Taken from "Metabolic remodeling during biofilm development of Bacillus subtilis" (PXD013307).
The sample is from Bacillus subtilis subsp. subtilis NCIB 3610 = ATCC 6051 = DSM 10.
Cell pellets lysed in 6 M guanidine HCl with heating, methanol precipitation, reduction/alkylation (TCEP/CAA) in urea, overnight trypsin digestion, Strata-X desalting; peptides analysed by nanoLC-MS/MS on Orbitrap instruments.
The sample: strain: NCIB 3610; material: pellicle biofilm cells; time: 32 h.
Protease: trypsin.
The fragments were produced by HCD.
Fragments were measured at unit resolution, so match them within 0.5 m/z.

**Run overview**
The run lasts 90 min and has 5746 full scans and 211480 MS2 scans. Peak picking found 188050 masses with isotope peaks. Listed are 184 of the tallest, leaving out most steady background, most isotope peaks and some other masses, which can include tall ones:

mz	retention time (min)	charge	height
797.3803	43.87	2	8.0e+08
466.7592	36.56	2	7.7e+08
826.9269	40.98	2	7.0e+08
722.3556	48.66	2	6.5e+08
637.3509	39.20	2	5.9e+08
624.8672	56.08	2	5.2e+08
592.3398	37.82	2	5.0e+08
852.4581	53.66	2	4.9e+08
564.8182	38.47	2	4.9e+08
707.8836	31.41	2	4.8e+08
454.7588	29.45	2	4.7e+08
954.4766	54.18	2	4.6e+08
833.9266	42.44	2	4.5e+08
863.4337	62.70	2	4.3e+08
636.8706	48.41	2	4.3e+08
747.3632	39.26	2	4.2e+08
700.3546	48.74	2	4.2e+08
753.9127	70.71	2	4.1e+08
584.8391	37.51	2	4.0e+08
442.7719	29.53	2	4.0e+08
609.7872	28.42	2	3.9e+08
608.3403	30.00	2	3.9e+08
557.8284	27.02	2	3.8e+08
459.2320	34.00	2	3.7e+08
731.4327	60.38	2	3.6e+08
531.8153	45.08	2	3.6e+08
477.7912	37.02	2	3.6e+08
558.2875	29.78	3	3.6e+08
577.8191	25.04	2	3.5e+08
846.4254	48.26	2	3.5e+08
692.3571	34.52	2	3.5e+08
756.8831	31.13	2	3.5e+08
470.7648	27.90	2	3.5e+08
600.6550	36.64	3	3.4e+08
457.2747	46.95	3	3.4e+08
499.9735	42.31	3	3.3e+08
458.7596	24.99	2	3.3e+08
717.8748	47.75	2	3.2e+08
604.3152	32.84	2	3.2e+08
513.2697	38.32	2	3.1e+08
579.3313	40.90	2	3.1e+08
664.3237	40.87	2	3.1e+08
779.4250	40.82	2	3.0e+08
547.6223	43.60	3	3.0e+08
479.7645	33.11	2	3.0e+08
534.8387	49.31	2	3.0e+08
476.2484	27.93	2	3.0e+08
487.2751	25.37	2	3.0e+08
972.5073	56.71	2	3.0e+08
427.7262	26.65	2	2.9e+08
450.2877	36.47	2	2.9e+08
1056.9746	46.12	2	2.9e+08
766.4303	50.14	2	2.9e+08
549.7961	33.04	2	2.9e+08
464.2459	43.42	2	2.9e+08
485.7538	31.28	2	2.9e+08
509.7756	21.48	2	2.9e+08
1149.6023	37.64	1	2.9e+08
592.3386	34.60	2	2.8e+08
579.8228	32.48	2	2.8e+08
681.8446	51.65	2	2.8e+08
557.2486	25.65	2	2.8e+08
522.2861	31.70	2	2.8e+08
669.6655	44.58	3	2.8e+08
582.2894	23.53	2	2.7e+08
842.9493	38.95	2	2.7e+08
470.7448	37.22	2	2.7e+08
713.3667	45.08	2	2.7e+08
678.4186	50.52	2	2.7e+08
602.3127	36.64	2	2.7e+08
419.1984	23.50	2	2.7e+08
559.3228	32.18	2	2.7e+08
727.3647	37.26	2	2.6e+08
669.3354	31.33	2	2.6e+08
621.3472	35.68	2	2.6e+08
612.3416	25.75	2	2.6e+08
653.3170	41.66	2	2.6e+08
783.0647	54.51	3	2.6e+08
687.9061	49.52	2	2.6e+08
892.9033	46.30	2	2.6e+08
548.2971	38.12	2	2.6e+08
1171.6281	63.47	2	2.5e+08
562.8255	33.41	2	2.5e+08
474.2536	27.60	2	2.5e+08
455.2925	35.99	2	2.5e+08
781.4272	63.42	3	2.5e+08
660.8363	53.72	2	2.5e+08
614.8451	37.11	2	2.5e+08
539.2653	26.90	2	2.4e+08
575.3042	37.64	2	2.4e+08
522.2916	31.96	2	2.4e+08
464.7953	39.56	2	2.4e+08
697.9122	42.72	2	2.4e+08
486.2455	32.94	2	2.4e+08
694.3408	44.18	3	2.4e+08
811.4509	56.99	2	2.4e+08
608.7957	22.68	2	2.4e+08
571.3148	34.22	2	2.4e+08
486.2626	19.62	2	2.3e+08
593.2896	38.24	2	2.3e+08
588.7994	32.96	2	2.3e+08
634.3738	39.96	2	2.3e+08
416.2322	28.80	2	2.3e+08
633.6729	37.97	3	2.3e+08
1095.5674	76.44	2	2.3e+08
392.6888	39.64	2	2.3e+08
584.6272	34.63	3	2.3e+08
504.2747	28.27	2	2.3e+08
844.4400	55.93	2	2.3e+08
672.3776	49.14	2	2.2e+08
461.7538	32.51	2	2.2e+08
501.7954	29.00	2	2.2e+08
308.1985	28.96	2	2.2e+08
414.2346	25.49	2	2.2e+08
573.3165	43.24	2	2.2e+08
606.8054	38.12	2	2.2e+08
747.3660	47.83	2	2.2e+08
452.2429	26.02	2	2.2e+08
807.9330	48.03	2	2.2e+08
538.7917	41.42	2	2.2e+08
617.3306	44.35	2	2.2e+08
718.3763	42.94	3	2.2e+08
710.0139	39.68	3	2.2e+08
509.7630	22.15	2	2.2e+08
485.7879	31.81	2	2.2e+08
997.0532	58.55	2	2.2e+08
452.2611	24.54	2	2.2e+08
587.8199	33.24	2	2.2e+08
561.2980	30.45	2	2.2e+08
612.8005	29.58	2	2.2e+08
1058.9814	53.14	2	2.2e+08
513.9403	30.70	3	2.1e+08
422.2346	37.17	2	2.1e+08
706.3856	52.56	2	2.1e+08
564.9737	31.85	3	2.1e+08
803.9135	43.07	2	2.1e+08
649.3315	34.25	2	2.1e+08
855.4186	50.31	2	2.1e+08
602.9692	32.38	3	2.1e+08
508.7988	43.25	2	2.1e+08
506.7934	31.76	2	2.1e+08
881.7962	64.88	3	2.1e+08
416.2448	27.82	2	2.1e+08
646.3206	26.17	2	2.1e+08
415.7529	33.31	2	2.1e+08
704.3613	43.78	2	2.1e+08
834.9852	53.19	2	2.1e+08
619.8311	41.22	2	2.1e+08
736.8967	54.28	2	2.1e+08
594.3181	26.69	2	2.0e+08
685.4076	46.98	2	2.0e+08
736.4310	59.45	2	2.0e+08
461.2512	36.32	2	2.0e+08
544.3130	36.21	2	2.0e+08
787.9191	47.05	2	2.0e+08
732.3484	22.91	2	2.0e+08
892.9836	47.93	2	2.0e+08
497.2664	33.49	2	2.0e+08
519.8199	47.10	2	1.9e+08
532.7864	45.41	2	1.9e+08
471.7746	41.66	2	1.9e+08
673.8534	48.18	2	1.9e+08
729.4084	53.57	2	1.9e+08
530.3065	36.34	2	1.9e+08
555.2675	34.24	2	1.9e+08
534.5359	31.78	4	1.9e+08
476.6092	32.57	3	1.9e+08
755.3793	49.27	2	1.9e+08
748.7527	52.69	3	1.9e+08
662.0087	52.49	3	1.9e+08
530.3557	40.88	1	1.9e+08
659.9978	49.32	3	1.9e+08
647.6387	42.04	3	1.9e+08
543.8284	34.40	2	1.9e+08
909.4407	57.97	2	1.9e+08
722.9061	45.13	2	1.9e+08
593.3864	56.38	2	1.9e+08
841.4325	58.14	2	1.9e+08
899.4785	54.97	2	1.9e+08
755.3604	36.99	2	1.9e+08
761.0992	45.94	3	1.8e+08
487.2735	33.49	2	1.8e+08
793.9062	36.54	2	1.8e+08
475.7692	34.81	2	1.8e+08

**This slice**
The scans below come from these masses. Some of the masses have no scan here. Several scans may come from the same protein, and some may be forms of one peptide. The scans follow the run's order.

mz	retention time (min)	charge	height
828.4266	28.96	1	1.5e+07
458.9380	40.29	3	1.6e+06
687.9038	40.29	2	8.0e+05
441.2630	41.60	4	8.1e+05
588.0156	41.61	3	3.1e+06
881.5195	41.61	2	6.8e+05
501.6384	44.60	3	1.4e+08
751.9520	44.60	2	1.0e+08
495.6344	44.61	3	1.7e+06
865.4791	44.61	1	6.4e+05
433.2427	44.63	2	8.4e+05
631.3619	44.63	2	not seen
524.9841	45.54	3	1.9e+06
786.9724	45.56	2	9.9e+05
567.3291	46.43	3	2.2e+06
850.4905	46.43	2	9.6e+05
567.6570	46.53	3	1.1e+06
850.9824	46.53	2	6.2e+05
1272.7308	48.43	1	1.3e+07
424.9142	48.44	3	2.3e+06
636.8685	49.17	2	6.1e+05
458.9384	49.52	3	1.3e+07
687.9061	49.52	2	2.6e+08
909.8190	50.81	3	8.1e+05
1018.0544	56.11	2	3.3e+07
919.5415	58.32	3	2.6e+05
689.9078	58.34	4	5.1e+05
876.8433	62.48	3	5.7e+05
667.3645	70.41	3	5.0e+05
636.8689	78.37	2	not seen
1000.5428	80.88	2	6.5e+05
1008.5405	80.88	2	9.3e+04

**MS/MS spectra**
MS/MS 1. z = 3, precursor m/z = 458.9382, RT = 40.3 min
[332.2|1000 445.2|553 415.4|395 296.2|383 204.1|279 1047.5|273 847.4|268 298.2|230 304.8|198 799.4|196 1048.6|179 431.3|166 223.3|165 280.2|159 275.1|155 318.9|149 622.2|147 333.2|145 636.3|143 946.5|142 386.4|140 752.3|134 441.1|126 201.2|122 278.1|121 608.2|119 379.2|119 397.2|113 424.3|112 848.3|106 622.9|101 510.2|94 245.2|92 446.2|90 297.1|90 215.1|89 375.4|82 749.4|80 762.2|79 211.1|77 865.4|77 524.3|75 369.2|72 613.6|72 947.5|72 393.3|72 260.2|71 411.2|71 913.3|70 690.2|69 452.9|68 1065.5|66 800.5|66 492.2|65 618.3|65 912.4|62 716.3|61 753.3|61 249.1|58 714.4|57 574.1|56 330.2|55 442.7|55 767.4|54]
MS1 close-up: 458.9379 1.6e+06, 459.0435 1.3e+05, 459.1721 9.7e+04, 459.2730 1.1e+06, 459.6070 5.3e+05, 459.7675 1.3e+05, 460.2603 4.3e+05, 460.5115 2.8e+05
Top hit: IPVTVLSGYLGAGK - 99%
From: Zinc chaperone YciC (yciC, P94400)
Ions assigned: 332.2 is y4 | 445.2 is y5 | 204.1 is y2 | 304.8 is y6^2 | 223.3 is y5^2 | 275.1 is y3 | 752.3 is y8 | 608.2 is y6 | 424.3 is y9-18^2 | 510.2 is b5 | 446.2 is y5+i | 375.4 is b8-18^2 | 749.4 is b8-18 | 211.1 is b2 | 865.4 is y9 | 524.3 is y11-18^2 | 393.3 is b4-18 | 411.2 is b4 | 1065.5 is y11 | 492.2 is b5-18 | 912.4 is b9-18 | 753.3 is y8+i | 767.4 is b8

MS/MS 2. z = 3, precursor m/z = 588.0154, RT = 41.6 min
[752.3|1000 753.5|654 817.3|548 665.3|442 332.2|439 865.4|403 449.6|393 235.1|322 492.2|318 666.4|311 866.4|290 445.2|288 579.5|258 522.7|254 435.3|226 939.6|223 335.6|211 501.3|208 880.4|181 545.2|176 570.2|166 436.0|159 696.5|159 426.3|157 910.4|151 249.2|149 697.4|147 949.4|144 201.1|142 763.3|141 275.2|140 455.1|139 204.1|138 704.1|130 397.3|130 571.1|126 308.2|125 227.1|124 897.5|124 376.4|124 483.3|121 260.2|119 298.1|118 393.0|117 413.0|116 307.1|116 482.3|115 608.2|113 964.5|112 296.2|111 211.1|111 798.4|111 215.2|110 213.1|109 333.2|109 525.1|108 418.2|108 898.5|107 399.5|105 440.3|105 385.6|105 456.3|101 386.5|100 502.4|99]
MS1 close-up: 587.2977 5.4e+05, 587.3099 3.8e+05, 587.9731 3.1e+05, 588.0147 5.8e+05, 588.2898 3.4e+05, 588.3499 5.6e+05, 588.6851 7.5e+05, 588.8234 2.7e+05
Relative to scan 1, this peptide measures about 387.23 Da heavier. Recurring here: that scan's y2, y3, y4, y5, y6, y8 and y9. Shifted by that mass: that scan's b4 to 798.4 (b7 here), b5 to 897.5 (b8 here).
Top hit: MKKIPVTVLSGYLGAGK - 99%
From: Zinc chaperone YciC (yciC, P94400)
Ions assigned: 752.3 is y8 | 665.3 is y7 | 332.2 is y4 | 865.4 is y9 | 449.6 is b8^2 | 445.2 is y5 | 501.3 is b4 | 275.2 is y3 | 204.1 is y2 | 897.5 is b8 | 260.2 is b2 | 608.2 is y6 | 964.5 is y10 | 798.4 is b7

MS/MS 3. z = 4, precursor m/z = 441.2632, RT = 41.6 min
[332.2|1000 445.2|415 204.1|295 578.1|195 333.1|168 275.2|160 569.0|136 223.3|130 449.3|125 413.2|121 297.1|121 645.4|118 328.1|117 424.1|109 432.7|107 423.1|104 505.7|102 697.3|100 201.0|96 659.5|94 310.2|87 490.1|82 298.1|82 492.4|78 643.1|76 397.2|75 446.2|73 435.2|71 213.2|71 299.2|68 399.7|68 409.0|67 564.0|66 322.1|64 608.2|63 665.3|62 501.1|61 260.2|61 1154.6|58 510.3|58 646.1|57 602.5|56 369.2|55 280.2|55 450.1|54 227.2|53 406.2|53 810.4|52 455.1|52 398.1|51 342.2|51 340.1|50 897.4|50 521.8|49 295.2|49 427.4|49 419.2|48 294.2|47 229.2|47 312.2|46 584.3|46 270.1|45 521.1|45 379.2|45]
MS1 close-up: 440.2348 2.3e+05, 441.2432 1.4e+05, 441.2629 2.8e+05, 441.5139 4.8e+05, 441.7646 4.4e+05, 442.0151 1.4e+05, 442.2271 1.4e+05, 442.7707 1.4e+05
Same neutral mass as scan 2, in a different charge state and at about the same time. Recurring here: that scan's b2, b8^2, y2, y3, y4, y5, y6 and y7.
Top hit: MKKIPVTVLSGYLGAGK - 99%
From: Zinc chaperone YciC (yciC, P94400)
Ions assigned: 332.2 is y4 | 445.2 is y5 | 204.1 is y2 | 578.1 is b11^2 | 275.2 is y3 | 569.0 is b11-18^2 | 223.3 is y5^2 | 449.3 is b8^2 | 505.7 is b9^2 | 697.3 is b6 | 659.5 is b12^2 | 446.2 is y5+i | 399.7 is b7^2 | 608.2 is y6 | 665.3 is y7 | 260.2 is b2

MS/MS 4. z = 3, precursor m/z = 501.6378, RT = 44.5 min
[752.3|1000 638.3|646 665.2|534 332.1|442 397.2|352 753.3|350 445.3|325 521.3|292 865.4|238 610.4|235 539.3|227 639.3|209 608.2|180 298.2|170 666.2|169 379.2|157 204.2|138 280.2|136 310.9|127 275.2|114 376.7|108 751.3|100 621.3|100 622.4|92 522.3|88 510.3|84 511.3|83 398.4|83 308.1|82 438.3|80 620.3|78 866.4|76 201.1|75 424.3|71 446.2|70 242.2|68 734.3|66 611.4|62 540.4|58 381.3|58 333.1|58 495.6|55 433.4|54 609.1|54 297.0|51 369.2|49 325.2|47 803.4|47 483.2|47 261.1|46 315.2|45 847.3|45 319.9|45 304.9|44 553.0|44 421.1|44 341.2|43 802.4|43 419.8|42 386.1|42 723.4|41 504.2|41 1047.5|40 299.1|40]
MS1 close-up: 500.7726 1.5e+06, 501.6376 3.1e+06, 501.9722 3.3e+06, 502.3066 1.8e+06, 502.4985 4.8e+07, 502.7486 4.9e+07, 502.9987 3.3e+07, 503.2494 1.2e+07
Compared with scan 1, this peptide measures about 128.10 Da heavier. Recurring here: scan 1's y2, y3, y4, y5, y6, y8 and y9. Moved by the same mass: scan 1's b4 to 539.3 (b5 here), b5 to 638.3 (b6 here).
Top hit: KIPVTVLSGYLGAGK - 99%
From: Zinc chaperone YciC (yciC, P94400)
Ions assigned: 752.3 is y8 | 638.3 is b6 | 665.2 is y7 | 332.1 is y4 | 753.3 is y8+i | 445.3 is y5 | 865.4 is y9 | 610.4 is a6 | 539.3 is b5 | 639.3 is b6+i | 608.2 is y6 | 666.2 is y7+i | 204.2 is y2 | 275.2 is y3 | 376.7 is y8^2 or b7^2 | 751.3 is b7 | 621.3 is b6-17 | 438.3 is b4 | 620.3 is b6-18 | 866.4 is y9+i | 446.2 is y5+i | 242.2 is b2 | 540.4 is b5+i | 433.4 is y9^2 | 609.1 is y6+i | 421.1 is b4-17 | 419.8 is b8^2 | 1047.5 is y11-18

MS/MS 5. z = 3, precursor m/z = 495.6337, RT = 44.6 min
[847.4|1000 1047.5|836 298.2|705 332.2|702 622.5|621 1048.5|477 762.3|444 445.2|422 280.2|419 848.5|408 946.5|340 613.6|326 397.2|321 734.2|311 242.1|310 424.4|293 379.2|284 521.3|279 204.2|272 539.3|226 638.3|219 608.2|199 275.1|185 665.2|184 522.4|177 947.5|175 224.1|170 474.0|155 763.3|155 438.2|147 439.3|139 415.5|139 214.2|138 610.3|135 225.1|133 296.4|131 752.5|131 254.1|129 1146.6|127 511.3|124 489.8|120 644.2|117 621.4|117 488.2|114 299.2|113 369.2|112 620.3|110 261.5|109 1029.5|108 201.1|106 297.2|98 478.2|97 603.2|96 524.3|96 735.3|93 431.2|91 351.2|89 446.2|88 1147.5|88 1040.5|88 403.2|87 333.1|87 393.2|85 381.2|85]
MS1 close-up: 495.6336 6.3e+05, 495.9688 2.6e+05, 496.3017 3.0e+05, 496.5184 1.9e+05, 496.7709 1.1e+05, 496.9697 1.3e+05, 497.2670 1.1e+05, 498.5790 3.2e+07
Compared with scan 4, the neutral mass is about 18.01 Da lighter. Recurring here: that scan's b5, b6, y2, y3, y4, y5, y6 and y7. Moved by the same mass, divided by the ion's charge: that scan's y8 to 734.2, y9 to 847.4, y9^2 to 424.4.
Top hit: KIPVTVLS(-18.01)GYLGAGK - 75%
From: Zinc chaperone YciC (yciC, P94400), if the peptide is right
Ions assigned: 847.4 is y9 | 1047.5 is y11 | 332.2 is y4 | 622.5 is y13^2 | 1048.5 is y11+i | 445.2 is y5 | 848.5 is y9+i | 946.5 is y10 | 734.2 is y8 | 242.1 is b2 | 424.4 is y9^2 | 521.3 is b5-18 or b10^2 | 204.2 is y2 | 539.3 is b5 | 638.3 is b6 | 608.2 is y6 | 275.1 is y3 | 665.2 is y7 | 947.5 is y10+i | 224.1 is b2-18 | 474.0 is y10^2 | 438.2 is b4 | 610.3 is a6 | 1146.6 is y12 | 511.3 is a5 | 489.8 is prec-18^3 | 620.3 is b6-18 | 524.3 is y11^2 | 735.3 is y8+i | 446.2 is y5+i | 1147.5 is y12+i | 1040.5 is b10

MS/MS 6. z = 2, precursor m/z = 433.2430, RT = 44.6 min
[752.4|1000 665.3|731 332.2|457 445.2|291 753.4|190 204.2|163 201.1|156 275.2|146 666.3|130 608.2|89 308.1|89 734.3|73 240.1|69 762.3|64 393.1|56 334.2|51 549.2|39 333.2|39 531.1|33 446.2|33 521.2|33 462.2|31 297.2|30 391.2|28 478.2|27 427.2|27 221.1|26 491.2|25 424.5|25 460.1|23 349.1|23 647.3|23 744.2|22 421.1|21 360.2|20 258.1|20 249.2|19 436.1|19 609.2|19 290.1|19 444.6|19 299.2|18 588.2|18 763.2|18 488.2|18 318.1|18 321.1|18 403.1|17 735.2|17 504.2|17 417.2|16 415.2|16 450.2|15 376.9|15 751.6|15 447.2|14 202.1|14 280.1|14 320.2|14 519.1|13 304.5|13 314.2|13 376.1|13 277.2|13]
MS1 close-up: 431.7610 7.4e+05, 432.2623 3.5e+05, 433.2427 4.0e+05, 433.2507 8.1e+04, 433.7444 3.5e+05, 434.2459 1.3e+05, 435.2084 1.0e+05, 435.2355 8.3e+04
Relative to scan 1, this peptide measures about 509.32 Da lighter. The peaks in common include that scan's y2, y3, y4, y5, y6 and y8.
Top hit: LSGYLGAGK - 99%
From: Zinc chaperone YciC (yciC, P94400)
Ions assigned: 752.4 is y8 | 665.3 is y7 | 332.2 is y4 | 445.2 is y5 | 753.4 is y8+i | 204.2 is y2 | 201.1 is b2 | 275.2 is y3 | 666.3 is y7+i | 608.2 is y6 | 734.3 is y8-18 | 240.1 is b3-18 | 446.2 is y5+i | 427.2 is y5-18 | 421.1 is b4 | 609.2 is y6+i | 735.2 is y8-18+i

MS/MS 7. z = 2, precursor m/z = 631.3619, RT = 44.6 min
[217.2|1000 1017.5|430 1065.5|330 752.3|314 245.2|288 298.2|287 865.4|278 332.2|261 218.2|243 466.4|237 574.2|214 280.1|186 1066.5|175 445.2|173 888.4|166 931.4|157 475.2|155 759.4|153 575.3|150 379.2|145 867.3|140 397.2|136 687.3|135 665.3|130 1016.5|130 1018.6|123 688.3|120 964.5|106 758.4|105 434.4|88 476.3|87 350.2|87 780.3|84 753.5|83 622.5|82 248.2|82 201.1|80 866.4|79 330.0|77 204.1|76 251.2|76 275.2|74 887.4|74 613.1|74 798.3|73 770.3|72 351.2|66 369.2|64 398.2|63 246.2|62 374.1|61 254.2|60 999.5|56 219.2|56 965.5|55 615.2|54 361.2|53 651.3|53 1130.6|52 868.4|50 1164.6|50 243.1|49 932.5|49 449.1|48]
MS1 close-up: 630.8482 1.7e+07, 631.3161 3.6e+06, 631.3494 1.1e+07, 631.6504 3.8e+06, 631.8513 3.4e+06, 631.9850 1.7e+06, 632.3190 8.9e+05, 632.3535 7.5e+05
Against scan 1, this peptide measures about 113.08 Da lighter. Recurring here: scan 1's y2, y3, y4, y5, y8, y9 and y11. Moved by the same mass: scan 1's b4 to 298.2 (b3 here), b5 to 397.2 (b4 here).
Top hit: PVTVLSGYLGAGK - 99%
From: Zinc chaperone YciC (yciC, P94400)
Ions assigned: 1065.5 is y11 | 752.3 is y8 | 298.2 is b3 | 865.4 is y9 | 332.2 is y4 | 280.1 is b3-18 | 1066.5 is y11+i | 445.2 is y5 | 379.2 is b4-18 | 397.2 is b4 | 665.3 is y7 | 964.5 is y10 | 753.5 is y8+i | 622.5 is prec-18^2 | 866.4 is y9+i | 204.1 is y2 | 275.2 is y3 | 369.2 is a4 | 965.5 is y10+i | 1164.6 is y12

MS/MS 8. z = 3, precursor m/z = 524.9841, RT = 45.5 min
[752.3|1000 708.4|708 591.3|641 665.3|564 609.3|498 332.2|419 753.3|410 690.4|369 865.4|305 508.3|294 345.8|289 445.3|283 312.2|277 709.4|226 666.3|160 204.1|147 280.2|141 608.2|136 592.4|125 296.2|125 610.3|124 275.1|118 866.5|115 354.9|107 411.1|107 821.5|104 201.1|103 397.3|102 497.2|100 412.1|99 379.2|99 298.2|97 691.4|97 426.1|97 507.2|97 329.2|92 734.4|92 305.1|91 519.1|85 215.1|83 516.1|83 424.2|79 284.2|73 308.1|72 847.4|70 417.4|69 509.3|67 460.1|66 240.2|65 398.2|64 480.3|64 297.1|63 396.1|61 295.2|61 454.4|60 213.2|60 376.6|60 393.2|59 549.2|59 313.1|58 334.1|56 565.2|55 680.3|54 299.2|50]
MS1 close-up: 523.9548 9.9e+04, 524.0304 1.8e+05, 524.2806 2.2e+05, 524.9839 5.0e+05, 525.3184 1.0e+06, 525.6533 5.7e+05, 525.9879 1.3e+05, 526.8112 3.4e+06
Compared with scan 4, the neutral mass is about 70.04 Da heavier. Shared peaks include scan 4's y2, y3, y4, y5, y6, y7, y8 and y9. Shifted by that mass: scan 4's b2 to 312.2, b4 to 508.3, b5 to 609.3, b6 to 708.4, b7 to 821.5.
Top hit: K(+70.04)IPVTVLSGYLGAGK - 85%
From: Zinc chaperone YciC (yciC, P94400)
Ions assigned: 752.3 is y8 | 708.4 is b6 | 591.3 is b5-18 | 665.3 is y7 | 609.3 is b5 | 332.2 is y4 | 753.3 is y8+i | 690.4 is b6-18 | 865.4 is y9 | 508.3 is b4 | 445.3 is y5 | 312.2 is b2 | 709.4 is b6+i | 666.3 is y7+i | 204.1 is y2 | 608.2 is y6 | 592.4 is b5-18+i | 610.3 is b5+i | 275.1 is y3 | 866.5 is y9+i | 354.9 is b6^2 | 411.1 is b7^2 | 821.5 is b7 | 305.1 is b5^2 or y6^2 | 519.1 is prec-18^3 | 424.2 is y9-18^2 | 284.2 is a2 | 847.4 is y9-18 | 509.3 is b4+i | 480.3 is a4 | 295.2 is b2-17 | 376.6 is y8^2

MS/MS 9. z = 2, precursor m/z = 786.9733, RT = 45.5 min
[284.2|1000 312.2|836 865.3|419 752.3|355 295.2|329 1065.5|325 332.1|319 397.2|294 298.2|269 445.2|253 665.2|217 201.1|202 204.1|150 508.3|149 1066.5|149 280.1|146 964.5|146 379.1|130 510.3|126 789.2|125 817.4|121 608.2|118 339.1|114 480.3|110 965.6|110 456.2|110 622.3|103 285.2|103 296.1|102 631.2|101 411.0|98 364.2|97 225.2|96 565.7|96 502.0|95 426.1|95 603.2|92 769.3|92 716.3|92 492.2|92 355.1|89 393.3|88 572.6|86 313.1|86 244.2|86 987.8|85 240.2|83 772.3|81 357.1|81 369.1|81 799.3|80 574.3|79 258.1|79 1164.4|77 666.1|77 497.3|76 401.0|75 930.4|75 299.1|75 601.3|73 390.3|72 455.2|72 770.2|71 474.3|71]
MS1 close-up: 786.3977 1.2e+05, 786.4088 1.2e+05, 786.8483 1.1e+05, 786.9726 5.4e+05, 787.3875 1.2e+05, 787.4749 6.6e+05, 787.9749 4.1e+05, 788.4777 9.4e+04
Same neutral mass as scan 8, in a different charge state and at about the same time. Recurring here: that scan's b4, y2, y4, y5, y6, y7, y8 and y9.
Top hit: K(+70.04)IPVTVLSGYLGAGK - 90%
From: Zinc chaperone YciC (yciC, P94400)
Ions assigned: 284.2 is a2 | 312.2 is b2 | 865.3 is y9 | 752.3 is y8 | 295.2 is b2-17 | 1065.5 is y11 | 332.1 is y4 | 445.2 is y5 | 665.2 is y7 | 204.1 is y2 | 508.3 is b4 | 1066.5 is y11+i | 964.5 is y10 | 608.2 is y6 | 480.3 is a4 | 631.2 is y13^2 | 258.1 is y3-17 | 666.1 is y7+i

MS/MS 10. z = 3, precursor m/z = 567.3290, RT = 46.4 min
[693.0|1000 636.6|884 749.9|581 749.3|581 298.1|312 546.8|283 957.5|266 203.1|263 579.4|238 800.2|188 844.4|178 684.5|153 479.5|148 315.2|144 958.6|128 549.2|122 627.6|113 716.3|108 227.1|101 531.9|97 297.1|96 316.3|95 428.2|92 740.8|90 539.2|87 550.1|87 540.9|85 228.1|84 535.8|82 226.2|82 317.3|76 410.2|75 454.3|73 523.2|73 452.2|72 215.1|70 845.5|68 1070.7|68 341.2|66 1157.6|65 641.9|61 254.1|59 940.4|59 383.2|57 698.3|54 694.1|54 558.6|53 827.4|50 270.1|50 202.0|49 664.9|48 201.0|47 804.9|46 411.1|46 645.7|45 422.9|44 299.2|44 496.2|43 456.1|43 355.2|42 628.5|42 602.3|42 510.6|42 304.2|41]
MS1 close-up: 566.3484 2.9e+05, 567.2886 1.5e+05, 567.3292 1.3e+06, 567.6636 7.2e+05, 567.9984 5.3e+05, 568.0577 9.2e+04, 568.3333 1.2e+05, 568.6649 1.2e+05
Top hit: TTLLNSILQNREGLK - 99%
From: Zinc chaperone YciC (yciC, P94400)
Ions assigned: 693.0 is y12^2 | 636.6 is y11^2 | 749.9 is y13^2 | 298.1 is b3-18 | 957.5 is y8 | 203.1 is b2 | 579.4 is y10^2 | 800.2 is y14^2 | 844.4 is y7 | 479.5 is y8^2 | 958.6 is y8+i | 627.6 is y11-18^2 or b11^2 | 716.3 is y6 | 428.2 is y4-18 | 540.9 is b10-18^2 | 535.8 is y9^2 | 845.5 is y7+i | 1070.7 is y9 | 1157.6 is y10 | 698.3 is y6-18 | 827.4 is y7-17 | 422.9 is y7^2 | 602.3 is y5

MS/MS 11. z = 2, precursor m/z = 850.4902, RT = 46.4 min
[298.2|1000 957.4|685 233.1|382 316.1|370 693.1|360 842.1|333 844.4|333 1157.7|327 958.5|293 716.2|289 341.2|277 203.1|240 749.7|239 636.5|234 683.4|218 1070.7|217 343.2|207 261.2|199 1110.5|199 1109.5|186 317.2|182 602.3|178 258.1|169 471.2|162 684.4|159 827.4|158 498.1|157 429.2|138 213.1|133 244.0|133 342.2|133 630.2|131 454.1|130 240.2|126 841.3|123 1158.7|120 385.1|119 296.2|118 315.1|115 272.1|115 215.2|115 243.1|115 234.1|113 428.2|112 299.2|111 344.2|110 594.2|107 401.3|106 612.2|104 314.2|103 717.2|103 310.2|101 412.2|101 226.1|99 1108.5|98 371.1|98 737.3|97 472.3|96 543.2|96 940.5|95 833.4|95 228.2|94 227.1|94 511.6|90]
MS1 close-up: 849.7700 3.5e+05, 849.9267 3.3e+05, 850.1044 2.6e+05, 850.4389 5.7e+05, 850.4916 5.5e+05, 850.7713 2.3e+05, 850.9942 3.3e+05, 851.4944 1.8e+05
The same neutral mass as scan 10, in a different charge state and at about the same time. Shared peaks include scan 10's y6, y7, y8, y9, y10, y11^2, y12^2 and y13^2.
Top hit: TTLLNSILQNREGLK - 99%
From: Zinc chaperone YciC (yciC, P94400)
Ions assigned: 298.2 is b3-18 | 957.4 is y8 | 316.1 is b3 | 693.1 is y12^2 | 844.4 is y7 | 1157.7 is y10 | 958.5 is y8+i | 716.2 is y6 | 203.1 is b2 | 749.7 is y13^2 | 636.5 is y11^2 | 1070.7 is y9 | 602.3 is y5 or a6 | 827.4 is y7-17 | 429.2 is b4 | 630.2 is b6 | 1158.7 is y10+i | 243.1 is y2-17 | 428.2 is y4-18 | 401.3 is a4 | 612.2 is b6-18 | 717.2 is y6+i | 543.2 is b5 | 940.5 is y8-17

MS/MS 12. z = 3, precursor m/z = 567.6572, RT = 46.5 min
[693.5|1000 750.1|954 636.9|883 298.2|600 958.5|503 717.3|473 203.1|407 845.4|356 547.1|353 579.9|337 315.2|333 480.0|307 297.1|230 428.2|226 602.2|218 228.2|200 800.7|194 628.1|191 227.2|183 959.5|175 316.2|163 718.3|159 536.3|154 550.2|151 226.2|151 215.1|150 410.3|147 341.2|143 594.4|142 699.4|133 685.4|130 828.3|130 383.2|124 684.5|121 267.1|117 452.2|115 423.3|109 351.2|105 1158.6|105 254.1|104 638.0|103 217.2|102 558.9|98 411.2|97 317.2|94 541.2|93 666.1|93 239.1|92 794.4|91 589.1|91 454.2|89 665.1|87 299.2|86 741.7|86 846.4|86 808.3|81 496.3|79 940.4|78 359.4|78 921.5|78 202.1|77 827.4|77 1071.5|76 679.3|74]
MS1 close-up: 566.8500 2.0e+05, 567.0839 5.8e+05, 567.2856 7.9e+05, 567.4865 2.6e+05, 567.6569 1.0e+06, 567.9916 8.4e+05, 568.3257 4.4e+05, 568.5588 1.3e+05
Against scan 11, this peptide measures about 0.98 Da heavier. Shared peaks include scan 11's b2, y11^2, y12^2 and y13^2.
Top hit: TTLLNSILQN(+0.98)REGLK - 98%
From: Zinc chaperone YciC (yciC, P94400)
Ions assigned: 693.5 is y12^2 | 750.1 is y13^2 | 636.9 is y11^2 | 298.2 is b3-18 | 958.5 is y8 | 717.3 is y6 | 203.1 is b2 | 845.4 is y7 | 579.9 is y10^2 | 480.0 is y8^2 | 428.2 is y4-18 | 602.2 is y5 | 800.7 is y14^2 | 959.5 is y8+i | 718.3 is y6+i | 536.3 is y9^2 | 550.2 is b10^2 | 423.3 is y7^2 | 1158.6 is y10 | 317.2 is y3 | 541.2 is b10-18^2 | 846.4 is y7+i | 359.4 is y6^2 | 827.4 is y7-18 | 1071.5 is y9

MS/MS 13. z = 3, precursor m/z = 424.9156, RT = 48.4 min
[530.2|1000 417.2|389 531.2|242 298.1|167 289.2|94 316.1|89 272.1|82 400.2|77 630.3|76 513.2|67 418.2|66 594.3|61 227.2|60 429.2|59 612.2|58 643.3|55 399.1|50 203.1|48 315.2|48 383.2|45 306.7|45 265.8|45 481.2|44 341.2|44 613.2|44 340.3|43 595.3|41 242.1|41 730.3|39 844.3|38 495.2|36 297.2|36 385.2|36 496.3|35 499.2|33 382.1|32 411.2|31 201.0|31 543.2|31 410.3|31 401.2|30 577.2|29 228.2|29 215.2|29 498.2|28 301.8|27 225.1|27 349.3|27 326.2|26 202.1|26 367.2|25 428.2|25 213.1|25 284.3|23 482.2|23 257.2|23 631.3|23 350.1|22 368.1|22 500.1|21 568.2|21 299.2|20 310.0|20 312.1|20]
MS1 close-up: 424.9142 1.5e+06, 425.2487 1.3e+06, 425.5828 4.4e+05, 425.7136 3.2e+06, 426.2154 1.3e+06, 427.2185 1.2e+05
Against scan 10, the neutral mass is about 427.24 Da lighter. The peaks in common include that scan's b2. Moved by the same mass: scan 10's y6 to 289.2 (y2 here), y7 to 417.2 (y3 here), y8 to 530.2 (y4 here), y9 to 643.3 (y5 here), y10 to 730.3 (y6 here).
Top hit: TTLLNSILQNR - 99%
From: Zinc chaperone YciC (yciC, P94400)
Ions assigned: 530.2 is y4 | 417.2 is y3 | 531.2 is y4+i | 298.1 is b3-18 | 289.2 is y2 | 316.1 is b3 | 272.1 is b5^2 or y2-17 | 630.3 is b6 | 418.2 is y3+i | 429.2 is b4 | 643.3 is y5 | 203.1 is b2 | 730.3 is y6 | 844.3 is y7 | 543.2 is b5 | 631.3 is b6+i

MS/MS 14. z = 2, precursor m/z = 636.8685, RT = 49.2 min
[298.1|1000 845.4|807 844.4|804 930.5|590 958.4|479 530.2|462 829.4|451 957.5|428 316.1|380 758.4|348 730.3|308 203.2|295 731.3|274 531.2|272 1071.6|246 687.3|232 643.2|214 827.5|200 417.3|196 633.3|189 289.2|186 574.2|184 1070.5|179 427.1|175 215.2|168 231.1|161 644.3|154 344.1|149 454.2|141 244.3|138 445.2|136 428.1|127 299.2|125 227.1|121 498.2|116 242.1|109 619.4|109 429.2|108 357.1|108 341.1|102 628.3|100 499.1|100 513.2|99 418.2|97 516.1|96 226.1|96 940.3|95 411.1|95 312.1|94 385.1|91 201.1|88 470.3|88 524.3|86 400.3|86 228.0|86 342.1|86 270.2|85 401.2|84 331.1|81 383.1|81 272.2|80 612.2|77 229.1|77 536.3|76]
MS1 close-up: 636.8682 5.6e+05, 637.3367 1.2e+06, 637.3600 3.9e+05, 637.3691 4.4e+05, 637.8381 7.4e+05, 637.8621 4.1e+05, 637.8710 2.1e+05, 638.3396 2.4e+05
The same neutral mass as scan 13, in a different charge state. The peaks in common include scan 13's b3, b4, y2, y3, y4, y5, y6 and y7.
Top hit: TTLLNSILQNR - 99%
From: Zinc chaperone YciC (yciC, P94400)
Ions assigned: 298.1 is b3-18 | 844.4 is y7 | 530.2 is y4 | 957.5 is y8 | 316.1 is b3 | 730.3 is y6 | 203.2 is b2 | 643.2 is y5 | 417.3 is y3 | 289.2 is y2 | 1070.5 is y9 | 429.2 is b4 | 513.2 is y4-17 | 612.2 is b6-18 | 536.3 is y9^2

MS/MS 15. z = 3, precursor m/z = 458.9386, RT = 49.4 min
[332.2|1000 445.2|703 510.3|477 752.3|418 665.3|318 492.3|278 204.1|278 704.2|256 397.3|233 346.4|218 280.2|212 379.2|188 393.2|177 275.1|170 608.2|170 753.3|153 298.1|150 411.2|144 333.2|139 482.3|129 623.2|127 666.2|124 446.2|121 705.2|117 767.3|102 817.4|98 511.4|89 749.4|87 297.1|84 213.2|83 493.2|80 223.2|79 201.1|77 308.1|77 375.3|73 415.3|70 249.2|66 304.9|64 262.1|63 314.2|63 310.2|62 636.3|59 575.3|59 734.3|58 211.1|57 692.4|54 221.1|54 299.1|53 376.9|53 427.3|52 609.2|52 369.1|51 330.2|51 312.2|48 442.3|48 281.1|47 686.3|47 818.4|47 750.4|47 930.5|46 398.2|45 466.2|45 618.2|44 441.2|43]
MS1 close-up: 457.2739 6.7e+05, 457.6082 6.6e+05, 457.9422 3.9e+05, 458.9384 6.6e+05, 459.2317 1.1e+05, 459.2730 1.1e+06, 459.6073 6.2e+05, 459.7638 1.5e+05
Same precursor as scan 1, but 9 min later. Recurring here: scan 1's b8, y2, y3, y4, y5, y5^2, y6 and y8.
Top hit: IPVTVLSGYLGAGK - 99%
From: Zinc chaperone YciC (yciC, P94400)
Ions assigned: 332.2 is y4 | 445.2 is y5 | 510.3 is b5 | 752.3 is y8 | 665.3 is y7 | 492.3 is b5-18 | 204.1 is y2 | 393.2 is b4-18 | 275.1 is y3 | 608.2 is y6 | 753.3 is y8+i | 411.2 is b4 | 482.3 is a5 | 623.2 is b6 or y13-17^2 | 666.2 is y7+i | 446.2 is y5+i | 767.3 is b8 | 511.4 is b5+i | 749.4 is b8-18 | 493.2 is b5-18+i | 223.2 is y5^2 | 314.2 is y4-18 | 310.2 is b3 | 211.1 is b2 | 427.3 is y5-18 | 609.2 is y6+i | 750.4 is b8-18+i | 930.5 is b9

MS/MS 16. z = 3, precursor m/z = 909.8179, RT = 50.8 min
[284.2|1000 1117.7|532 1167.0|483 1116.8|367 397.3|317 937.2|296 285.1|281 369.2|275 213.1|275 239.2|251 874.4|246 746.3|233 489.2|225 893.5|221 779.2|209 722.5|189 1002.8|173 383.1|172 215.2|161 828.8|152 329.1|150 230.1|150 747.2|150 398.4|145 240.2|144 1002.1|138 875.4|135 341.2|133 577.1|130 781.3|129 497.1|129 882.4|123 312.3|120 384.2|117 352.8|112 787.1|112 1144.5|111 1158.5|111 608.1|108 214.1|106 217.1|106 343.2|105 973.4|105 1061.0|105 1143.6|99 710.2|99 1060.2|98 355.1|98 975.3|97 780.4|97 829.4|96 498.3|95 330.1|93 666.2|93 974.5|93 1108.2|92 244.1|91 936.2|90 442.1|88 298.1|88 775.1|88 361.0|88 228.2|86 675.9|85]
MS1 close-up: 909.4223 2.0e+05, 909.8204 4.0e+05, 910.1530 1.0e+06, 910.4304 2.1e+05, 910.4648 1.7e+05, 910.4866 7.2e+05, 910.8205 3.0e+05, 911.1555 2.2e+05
Top hit: IAVIVNDMSEVNIDAGLVKQEGGLSR - 98%
From: Zinc chaperone YciC (yciC, P94400)
Ions assigned: 284.2 is b3 | 1116.8 is y21^2 | 397.3 is b4 | 874.4 is y8 | 746.3 is y7 | 489.2 is y5 | 1002.1 is y19^2 | 875.4 is y8+i | 973.4 is y9 | 1143.6 is y11 | 244.1 is y2-18

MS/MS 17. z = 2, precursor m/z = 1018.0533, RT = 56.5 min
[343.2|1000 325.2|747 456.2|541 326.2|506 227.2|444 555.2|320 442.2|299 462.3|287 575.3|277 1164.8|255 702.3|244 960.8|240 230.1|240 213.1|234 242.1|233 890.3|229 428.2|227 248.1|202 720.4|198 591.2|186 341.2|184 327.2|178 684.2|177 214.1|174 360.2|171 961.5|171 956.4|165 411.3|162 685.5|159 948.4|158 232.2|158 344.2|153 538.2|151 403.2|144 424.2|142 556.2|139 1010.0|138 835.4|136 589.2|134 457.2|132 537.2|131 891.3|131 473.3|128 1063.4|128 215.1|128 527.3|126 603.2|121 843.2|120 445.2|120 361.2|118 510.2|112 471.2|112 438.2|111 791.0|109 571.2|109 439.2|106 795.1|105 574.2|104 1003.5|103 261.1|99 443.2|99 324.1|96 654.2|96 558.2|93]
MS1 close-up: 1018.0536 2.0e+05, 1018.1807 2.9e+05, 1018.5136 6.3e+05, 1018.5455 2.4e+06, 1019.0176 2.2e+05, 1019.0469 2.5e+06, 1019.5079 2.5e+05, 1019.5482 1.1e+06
Top hit: LTQLVFIGTDLNEETITK - 99%
From: a variant or close relative of Zinc chaperone YciC (yciC, P94400)
Ions assigned: 343.2 is b3 | 325.2 is b3-18 | 456.2 is b4 | 555.2 is b5 | 462.3 is y4 | 702.3 is b6 or y6-18 | 230.1 is y2-18 | 428.2 is a4 | 248.1 is y2 | 720.4 is y6 | 591.2 is y5 | 961.5 is y17^2 | 538.2 is b5-17 | 556.2 is b5+i | 457.2 is b4+i | 537.2 is b5-18 | 215.1 is b2 | 527.3 is a5 | 445.2 is y4-17 | 361.2 is y3 | 438.2 is b4-18 | 574.2 is y5-17

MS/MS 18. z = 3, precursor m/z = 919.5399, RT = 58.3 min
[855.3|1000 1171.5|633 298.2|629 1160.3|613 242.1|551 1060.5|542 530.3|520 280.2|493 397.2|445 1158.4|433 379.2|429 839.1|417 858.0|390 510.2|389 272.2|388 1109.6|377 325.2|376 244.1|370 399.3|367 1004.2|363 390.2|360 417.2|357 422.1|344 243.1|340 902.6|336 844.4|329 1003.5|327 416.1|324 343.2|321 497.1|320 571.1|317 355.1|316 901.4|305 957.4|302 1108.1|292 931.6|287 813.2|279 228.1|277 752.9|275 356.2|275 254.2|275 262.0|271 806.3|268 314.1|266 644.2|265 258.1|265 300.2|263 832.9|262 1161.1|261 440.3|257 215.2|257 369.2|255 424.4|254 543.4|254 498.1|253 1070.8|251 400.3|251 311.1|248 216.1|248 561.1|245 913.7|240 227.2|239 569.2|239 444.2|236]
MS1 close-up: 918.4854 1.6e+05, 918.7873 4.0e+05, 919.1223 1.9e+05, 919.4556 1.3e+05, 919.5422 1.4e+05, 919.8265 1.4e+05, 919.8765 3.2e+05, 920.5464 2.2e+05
Relative to scan 13, the neutral mass is about 1483.87 Da heavier. Shared peaks include that scan's y3, y4 and y7.
Top hit: KIPVTVLSGYLGAGKTTLLNSILQNR - 90%
From: Zinc chaperone YciC (yciC, P94400)
Ions assigned: 1171.5 is y10 | 1160.3 is y22^2 | 242.1 is b2 | 1060.5 is y20^2 | 530.3 is y4 | 839.1 is y24^3 | 1109.6 is y21^2 | 417.2 is y3 | 844.4 is y7 | 1003.5 is y19^2 | 957.4 is y8 | 931.6 is y17^2 | 311.1 is a3 | 913.7 is prec-18^3

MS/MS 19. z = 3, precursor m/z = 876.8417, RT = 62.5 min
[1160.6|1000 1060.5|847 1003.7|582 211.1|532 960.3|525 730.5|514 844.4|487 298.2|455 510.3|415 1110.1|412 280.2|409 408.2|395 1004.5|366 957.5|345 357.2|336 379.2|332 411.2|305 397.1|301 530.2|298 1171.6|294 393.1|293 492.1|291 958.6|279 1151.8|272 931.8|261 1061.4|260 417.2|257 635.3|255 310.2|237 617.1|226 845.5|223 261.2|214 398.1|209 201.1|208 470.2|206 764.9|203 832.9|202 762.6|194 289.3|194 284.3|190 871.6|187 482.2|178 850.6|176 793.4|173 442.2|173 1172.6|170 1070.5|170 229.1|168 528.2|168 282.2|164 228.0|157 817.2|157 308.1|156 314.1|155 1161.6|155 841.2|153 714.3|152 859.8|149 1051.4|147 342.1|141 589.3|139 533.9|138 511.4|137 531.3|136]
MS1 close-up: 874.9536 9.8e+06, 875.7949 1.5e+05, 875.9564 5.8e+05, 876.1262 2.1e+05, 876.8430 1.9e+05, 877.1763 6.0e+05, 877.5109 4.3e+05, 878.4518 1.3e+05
Relative to scan 18, the neutral mass is about 128.09 Da lighter. The peaks in common include that scan's y4, y7, y8, y17^2, y19^2, y20^2, y21^2 and y22^2.
Top hit: IPVTVLSGYLGAGKTTLLNSILQNR - 99%
From: Zinc chaperone YciC (yciC, P94400)
Ions assigned: 1160.6 is y22^2 | 1060.5 is y20^2 | 1003.7 is y19^2 | 211.1 is b2 | 960.3 is y18^2 | 730.5 is y6 | 844.4 is y7 | 510.3 is b5 | 1110.1 is y21^2 | 957.5 is y8 | 411.2 is b4 | 530.2 is y4 | 1171.6 is y10 or b12 | 393.1 is b4-18 | 931.8 is y17^2 | 417.2 is y3 | 310.2 is b3 | 845.5 is y7+i | 764.9 is y14^2 | 289.3 is y2 | 793.4 is y15^2 | 1070.5 is y9 | 282.2 is a3 | 511.4 is b5+i | 531.3 is y4+i

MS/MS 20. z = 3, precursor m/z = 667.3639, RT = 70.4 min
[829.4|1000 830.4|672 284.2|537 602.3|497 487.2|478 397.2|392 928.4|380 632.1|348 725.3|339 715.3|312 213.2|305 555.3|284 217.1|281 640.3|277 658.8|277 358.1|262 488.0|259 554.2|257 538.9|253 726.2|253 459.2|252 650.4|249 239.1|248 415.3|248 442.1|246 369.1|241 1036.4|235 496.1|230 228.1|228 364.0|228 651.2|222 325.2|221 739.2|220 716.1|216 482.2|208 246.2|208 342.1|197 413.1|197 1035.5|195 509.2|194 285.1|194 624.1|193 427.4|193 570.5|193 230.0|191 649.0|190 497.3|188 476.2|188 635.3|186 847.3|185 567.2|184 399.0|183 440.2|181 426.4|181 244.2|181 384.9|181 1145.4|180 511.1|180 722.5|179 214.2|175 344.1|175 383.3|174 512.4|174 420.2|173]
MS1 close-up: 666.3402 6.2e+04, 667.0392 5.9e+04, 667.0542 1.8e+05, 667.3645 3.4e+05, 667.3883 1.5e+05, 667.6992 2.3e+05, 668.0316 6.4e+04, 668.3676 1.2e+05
Relative to scan 16, the neutral mass is about 727.36 Da lighter. Recurring here: that scan's b3 and b4. Moved by the same mass: that scan's y9 to 246.2 (y2 here).
Top hit: IAVIVNDMSEVNIDAGLVK - 99%
From: Zinc chaperone YciC (yciC, P94400)
Ions assigned: 829.4 is y8 | 830.4 is y8+i | 284.2 is b3 | 602.3 is y6 | 487.2 is y5 | 397.2 is b4 | 928.4 is y9 | 725.3 is b7 | 715.3 is y7 | 358.1 is y7^2 | 415.3 is y8^2 | 246.2 is y2 | 244.2 is y5^2

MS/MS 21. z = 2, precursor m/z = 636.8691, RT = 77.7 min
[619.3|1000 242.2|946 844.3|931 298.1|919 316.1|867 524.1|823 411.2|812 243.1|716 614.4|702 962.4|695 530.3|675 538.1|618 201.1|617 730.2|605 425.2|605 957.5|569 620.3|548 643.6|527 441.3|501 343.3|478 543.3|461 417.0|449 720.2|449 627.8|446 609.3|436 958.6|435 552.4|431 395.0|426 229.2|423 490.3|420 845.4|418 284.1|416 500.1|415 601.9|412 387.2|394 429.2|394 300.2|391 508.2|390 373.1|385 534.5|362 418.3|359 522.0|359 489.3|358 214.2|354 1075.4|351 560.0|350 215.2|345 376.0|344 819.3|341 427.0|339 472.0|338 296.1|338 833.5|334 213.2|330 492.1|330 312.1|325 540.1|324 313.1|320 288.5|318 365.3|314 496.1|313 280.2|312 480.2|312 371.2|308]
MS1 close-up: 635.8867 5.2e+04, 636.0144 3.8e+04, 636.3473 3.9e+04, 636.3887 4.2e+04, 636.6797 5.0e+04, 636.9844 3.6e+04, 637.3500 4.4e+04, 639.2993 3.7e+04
Same precursor as scan 14, but 28 min later. Recurring here: that scan's b3, b4, y3, y4, y5, y6, y7 and y8.
Top hit: TTLLNSILQNR - 99%
From: Zinc chaperone YciC (yciC, P94400)
Ions assigned: 844.3 is y7 | 298.1 is b3-18 | 316.1 is b3 | 411.2 is b4-18 | 530.3 is y4 | 730.2 is y6 | 957.5 is y8 | 643.6 is y5 | 543.3 is b5 | 417.0 is y3 | 627.8 is prec-18^2 | 958.6 is y8+i | 845.4 is y7+i | 429.2 is b4

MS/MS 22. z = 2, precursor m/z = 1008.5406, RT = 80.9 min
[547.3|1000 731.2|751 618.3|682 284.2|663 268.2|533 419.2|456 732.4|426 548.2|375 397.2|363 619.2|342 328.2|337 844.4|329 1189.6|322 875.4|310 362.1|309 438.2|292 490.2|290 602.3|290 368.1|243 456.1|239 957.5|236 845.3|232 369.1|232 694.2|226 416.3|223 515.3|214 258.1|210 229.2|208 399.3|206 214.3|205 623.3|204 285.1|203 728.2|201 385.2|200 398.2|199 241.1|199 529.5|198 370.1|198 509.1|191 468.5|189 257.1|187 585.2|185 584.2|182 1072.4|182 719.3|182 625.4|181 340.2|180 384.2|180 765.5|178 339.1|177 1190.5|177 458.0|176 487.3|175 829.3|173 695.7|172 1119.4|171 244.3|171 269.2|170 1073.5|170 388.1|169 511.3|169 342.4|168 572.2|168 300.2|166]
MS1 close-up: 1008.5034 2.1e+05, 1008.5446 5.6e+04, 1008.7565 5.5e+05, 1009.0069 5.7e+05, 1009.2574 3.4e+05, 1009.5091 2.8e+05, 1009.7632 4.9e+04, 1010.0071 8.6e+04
Relative to scan 20, the neutral mass is about 16.00 Da heavier. Recurring here: that scan's b3, b4, y5, y6 and y8.
Top hit: IAVIVNDM(+15.99)SEVNIDAGLVK - 90%
From: Zinc chaperone YciC (yciC, P94400)
Ions assigned: 284.2 is b3 | 397.2 is b4 | 844.4 is a8 | 602.3 is y6 | 416.3 is y4 | 229.2 is y2-17 | 399.3 is y4-17 | 529.5 is y10^2 | 487.3 is y5 | 829.3 is y8

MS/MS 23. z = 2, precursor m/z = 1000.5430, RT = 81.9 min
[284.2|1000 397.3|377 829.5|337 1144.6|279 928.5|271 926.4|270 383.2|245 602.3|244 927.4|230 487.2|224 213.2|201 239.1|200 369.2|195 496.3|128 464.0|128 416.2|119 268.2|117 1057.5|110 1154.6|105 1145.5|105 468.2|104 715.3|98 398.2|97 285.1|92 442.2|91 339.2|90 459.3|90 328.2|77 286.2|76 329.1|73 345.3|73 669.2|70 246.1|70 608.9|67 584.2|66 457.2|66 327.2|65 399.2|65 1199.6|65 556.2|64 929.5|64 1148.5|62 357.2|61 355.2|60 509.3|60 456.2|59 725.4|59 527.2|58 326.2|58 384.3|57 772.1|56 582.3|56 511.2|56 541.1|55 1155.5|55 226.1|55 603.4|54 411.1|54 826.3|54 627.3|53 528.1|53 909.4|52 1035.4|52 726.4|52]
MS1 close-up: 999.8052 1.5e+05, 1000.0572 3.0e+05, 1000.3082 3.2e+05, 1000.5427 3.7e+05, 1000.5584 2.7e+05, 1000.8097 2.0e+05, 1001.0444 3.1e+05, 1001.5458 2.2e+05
The same neutral mass as scan 20, at another charge, but 11 min later. Shared peaks include scan 20's b4, b7, y2, y5, y6, y7, y8 and y9.
Top hit: IAVIVNDMSEVNIDAGLVK - 99%
From: Zinc chaperone YciC (yciC, P94400)
Ions assigned: 284.2 is b3 | 397.3 is b4 | 829.5 is y8 | 1144.6 is y11 | 928.5 is y9 | 926.4 is b9-17 | 602.3 is y6 | 487.2 is y5 | 369.2 is a4 | 496.3 is b5 | 416.2 is y4 | 1057.5 is y10 | 1154.6 is b11-17 | 1145.5 is y11+i | 468.2 is a5 | 715.3 is y7 | 246.1 is y2 | 929.5 is y9+i | 725.4 is b7 | 582.3 is a6 | 1155.5 is b11-17+i | 603.4 is y6+i

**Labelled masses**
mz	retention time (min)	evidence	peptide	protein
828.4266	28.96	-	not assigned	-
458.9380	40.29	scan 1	IPVTVLSGYLGAGK	yciC
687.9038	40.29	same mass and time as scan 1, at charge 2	IPVTVLSGYLGAGK	yciC
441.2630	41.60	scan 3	MKKIPVTVLSGYLGAGK	yciC
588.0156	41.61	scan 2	MKKIPVTVLSGYLGAGK	yciC
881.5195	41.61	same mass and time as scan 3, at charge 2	MKKIPVTVLSGYLGAGK	yciC
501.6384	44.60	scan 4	KIPVTVLSGYLGAGK	yciC
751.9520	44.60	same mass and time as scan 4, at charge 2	KIPVTVLSGYLGAGK	yciC
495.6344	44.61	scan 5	KIPVTVLS(-18.01)GYLGAGK (uncertain)	yciC, if the peptide is right
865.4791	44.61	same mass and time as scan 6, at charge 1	LSGYLGAGK	yciC
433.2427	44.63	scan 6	LSGYLGAGK	yciC
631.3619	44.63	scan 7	PVTVLSGYLGAGK	yciC
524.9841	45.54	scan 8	K(+70.04)IPVTVLSGYLGAGK	yciC
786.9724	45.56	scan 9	K(+70.04)IPVTVLSGYLGAGK	yciC
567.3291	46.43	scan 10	TTLLNSILQNREGLK	yciC
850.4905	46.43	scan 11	TTLLNSILQNREGLK	yciC
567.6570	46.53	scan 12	TTLLNSILQN(+0.98)REGLK	yciC
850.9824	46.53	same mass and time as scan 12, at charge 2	TTLLNSILQN(+0.98)REGLK	yciC
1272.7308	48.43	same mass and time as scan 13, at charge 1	TTLLNSILQNR	yciC
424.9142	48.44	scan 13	TTLLNSILQNR	yciC
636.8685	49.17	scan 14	TTLLNSILQNR	yciC
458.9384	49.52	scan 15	IPVTVLSGYLGAGK	yciC
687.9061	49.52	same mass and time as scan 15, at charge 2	IPVTVLSGYLGAGK	yciC
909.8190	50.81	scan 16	IAVIVNDMSEVNIDAGLVKQEGGLSR	yciC
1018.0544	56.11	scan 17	LTQLVFIGTDLNEETITK	a variant or close relative of yciC
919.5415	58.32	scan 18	KIPVTVLSGYLGAGKTTLLNSILQNR	yciC
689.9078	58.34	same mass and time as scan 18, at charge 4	KIPVTVLSGYLGAGKTTLLNSILQNR	yciC
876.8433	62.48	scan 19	IPVTVLSGYLGAGKTTLLNSILQNR	yciC
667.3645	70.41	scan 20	IAVIVNDMSEVNIDAGLVK	yciC
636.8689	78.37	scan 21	TTLLNSILQNR	yciC
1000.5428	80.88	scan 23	IAVIVNDMSEVNIDAGLVK	yciC
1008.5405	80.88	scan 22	IAVIVNDM(+15.99)SEVNIDAGLVK	yciC

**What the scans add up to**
- Scans 1, 2, 3, 4, 6, 7, 8, 9, 10, 11, 12, 13, 14, 15, 16, 17, 18, 19, 20, 21, 22 and 23: 12 peptides of Zinc chaperone YciC (yciC, P94400) or of its close relatives. Scan 5 may belong here too.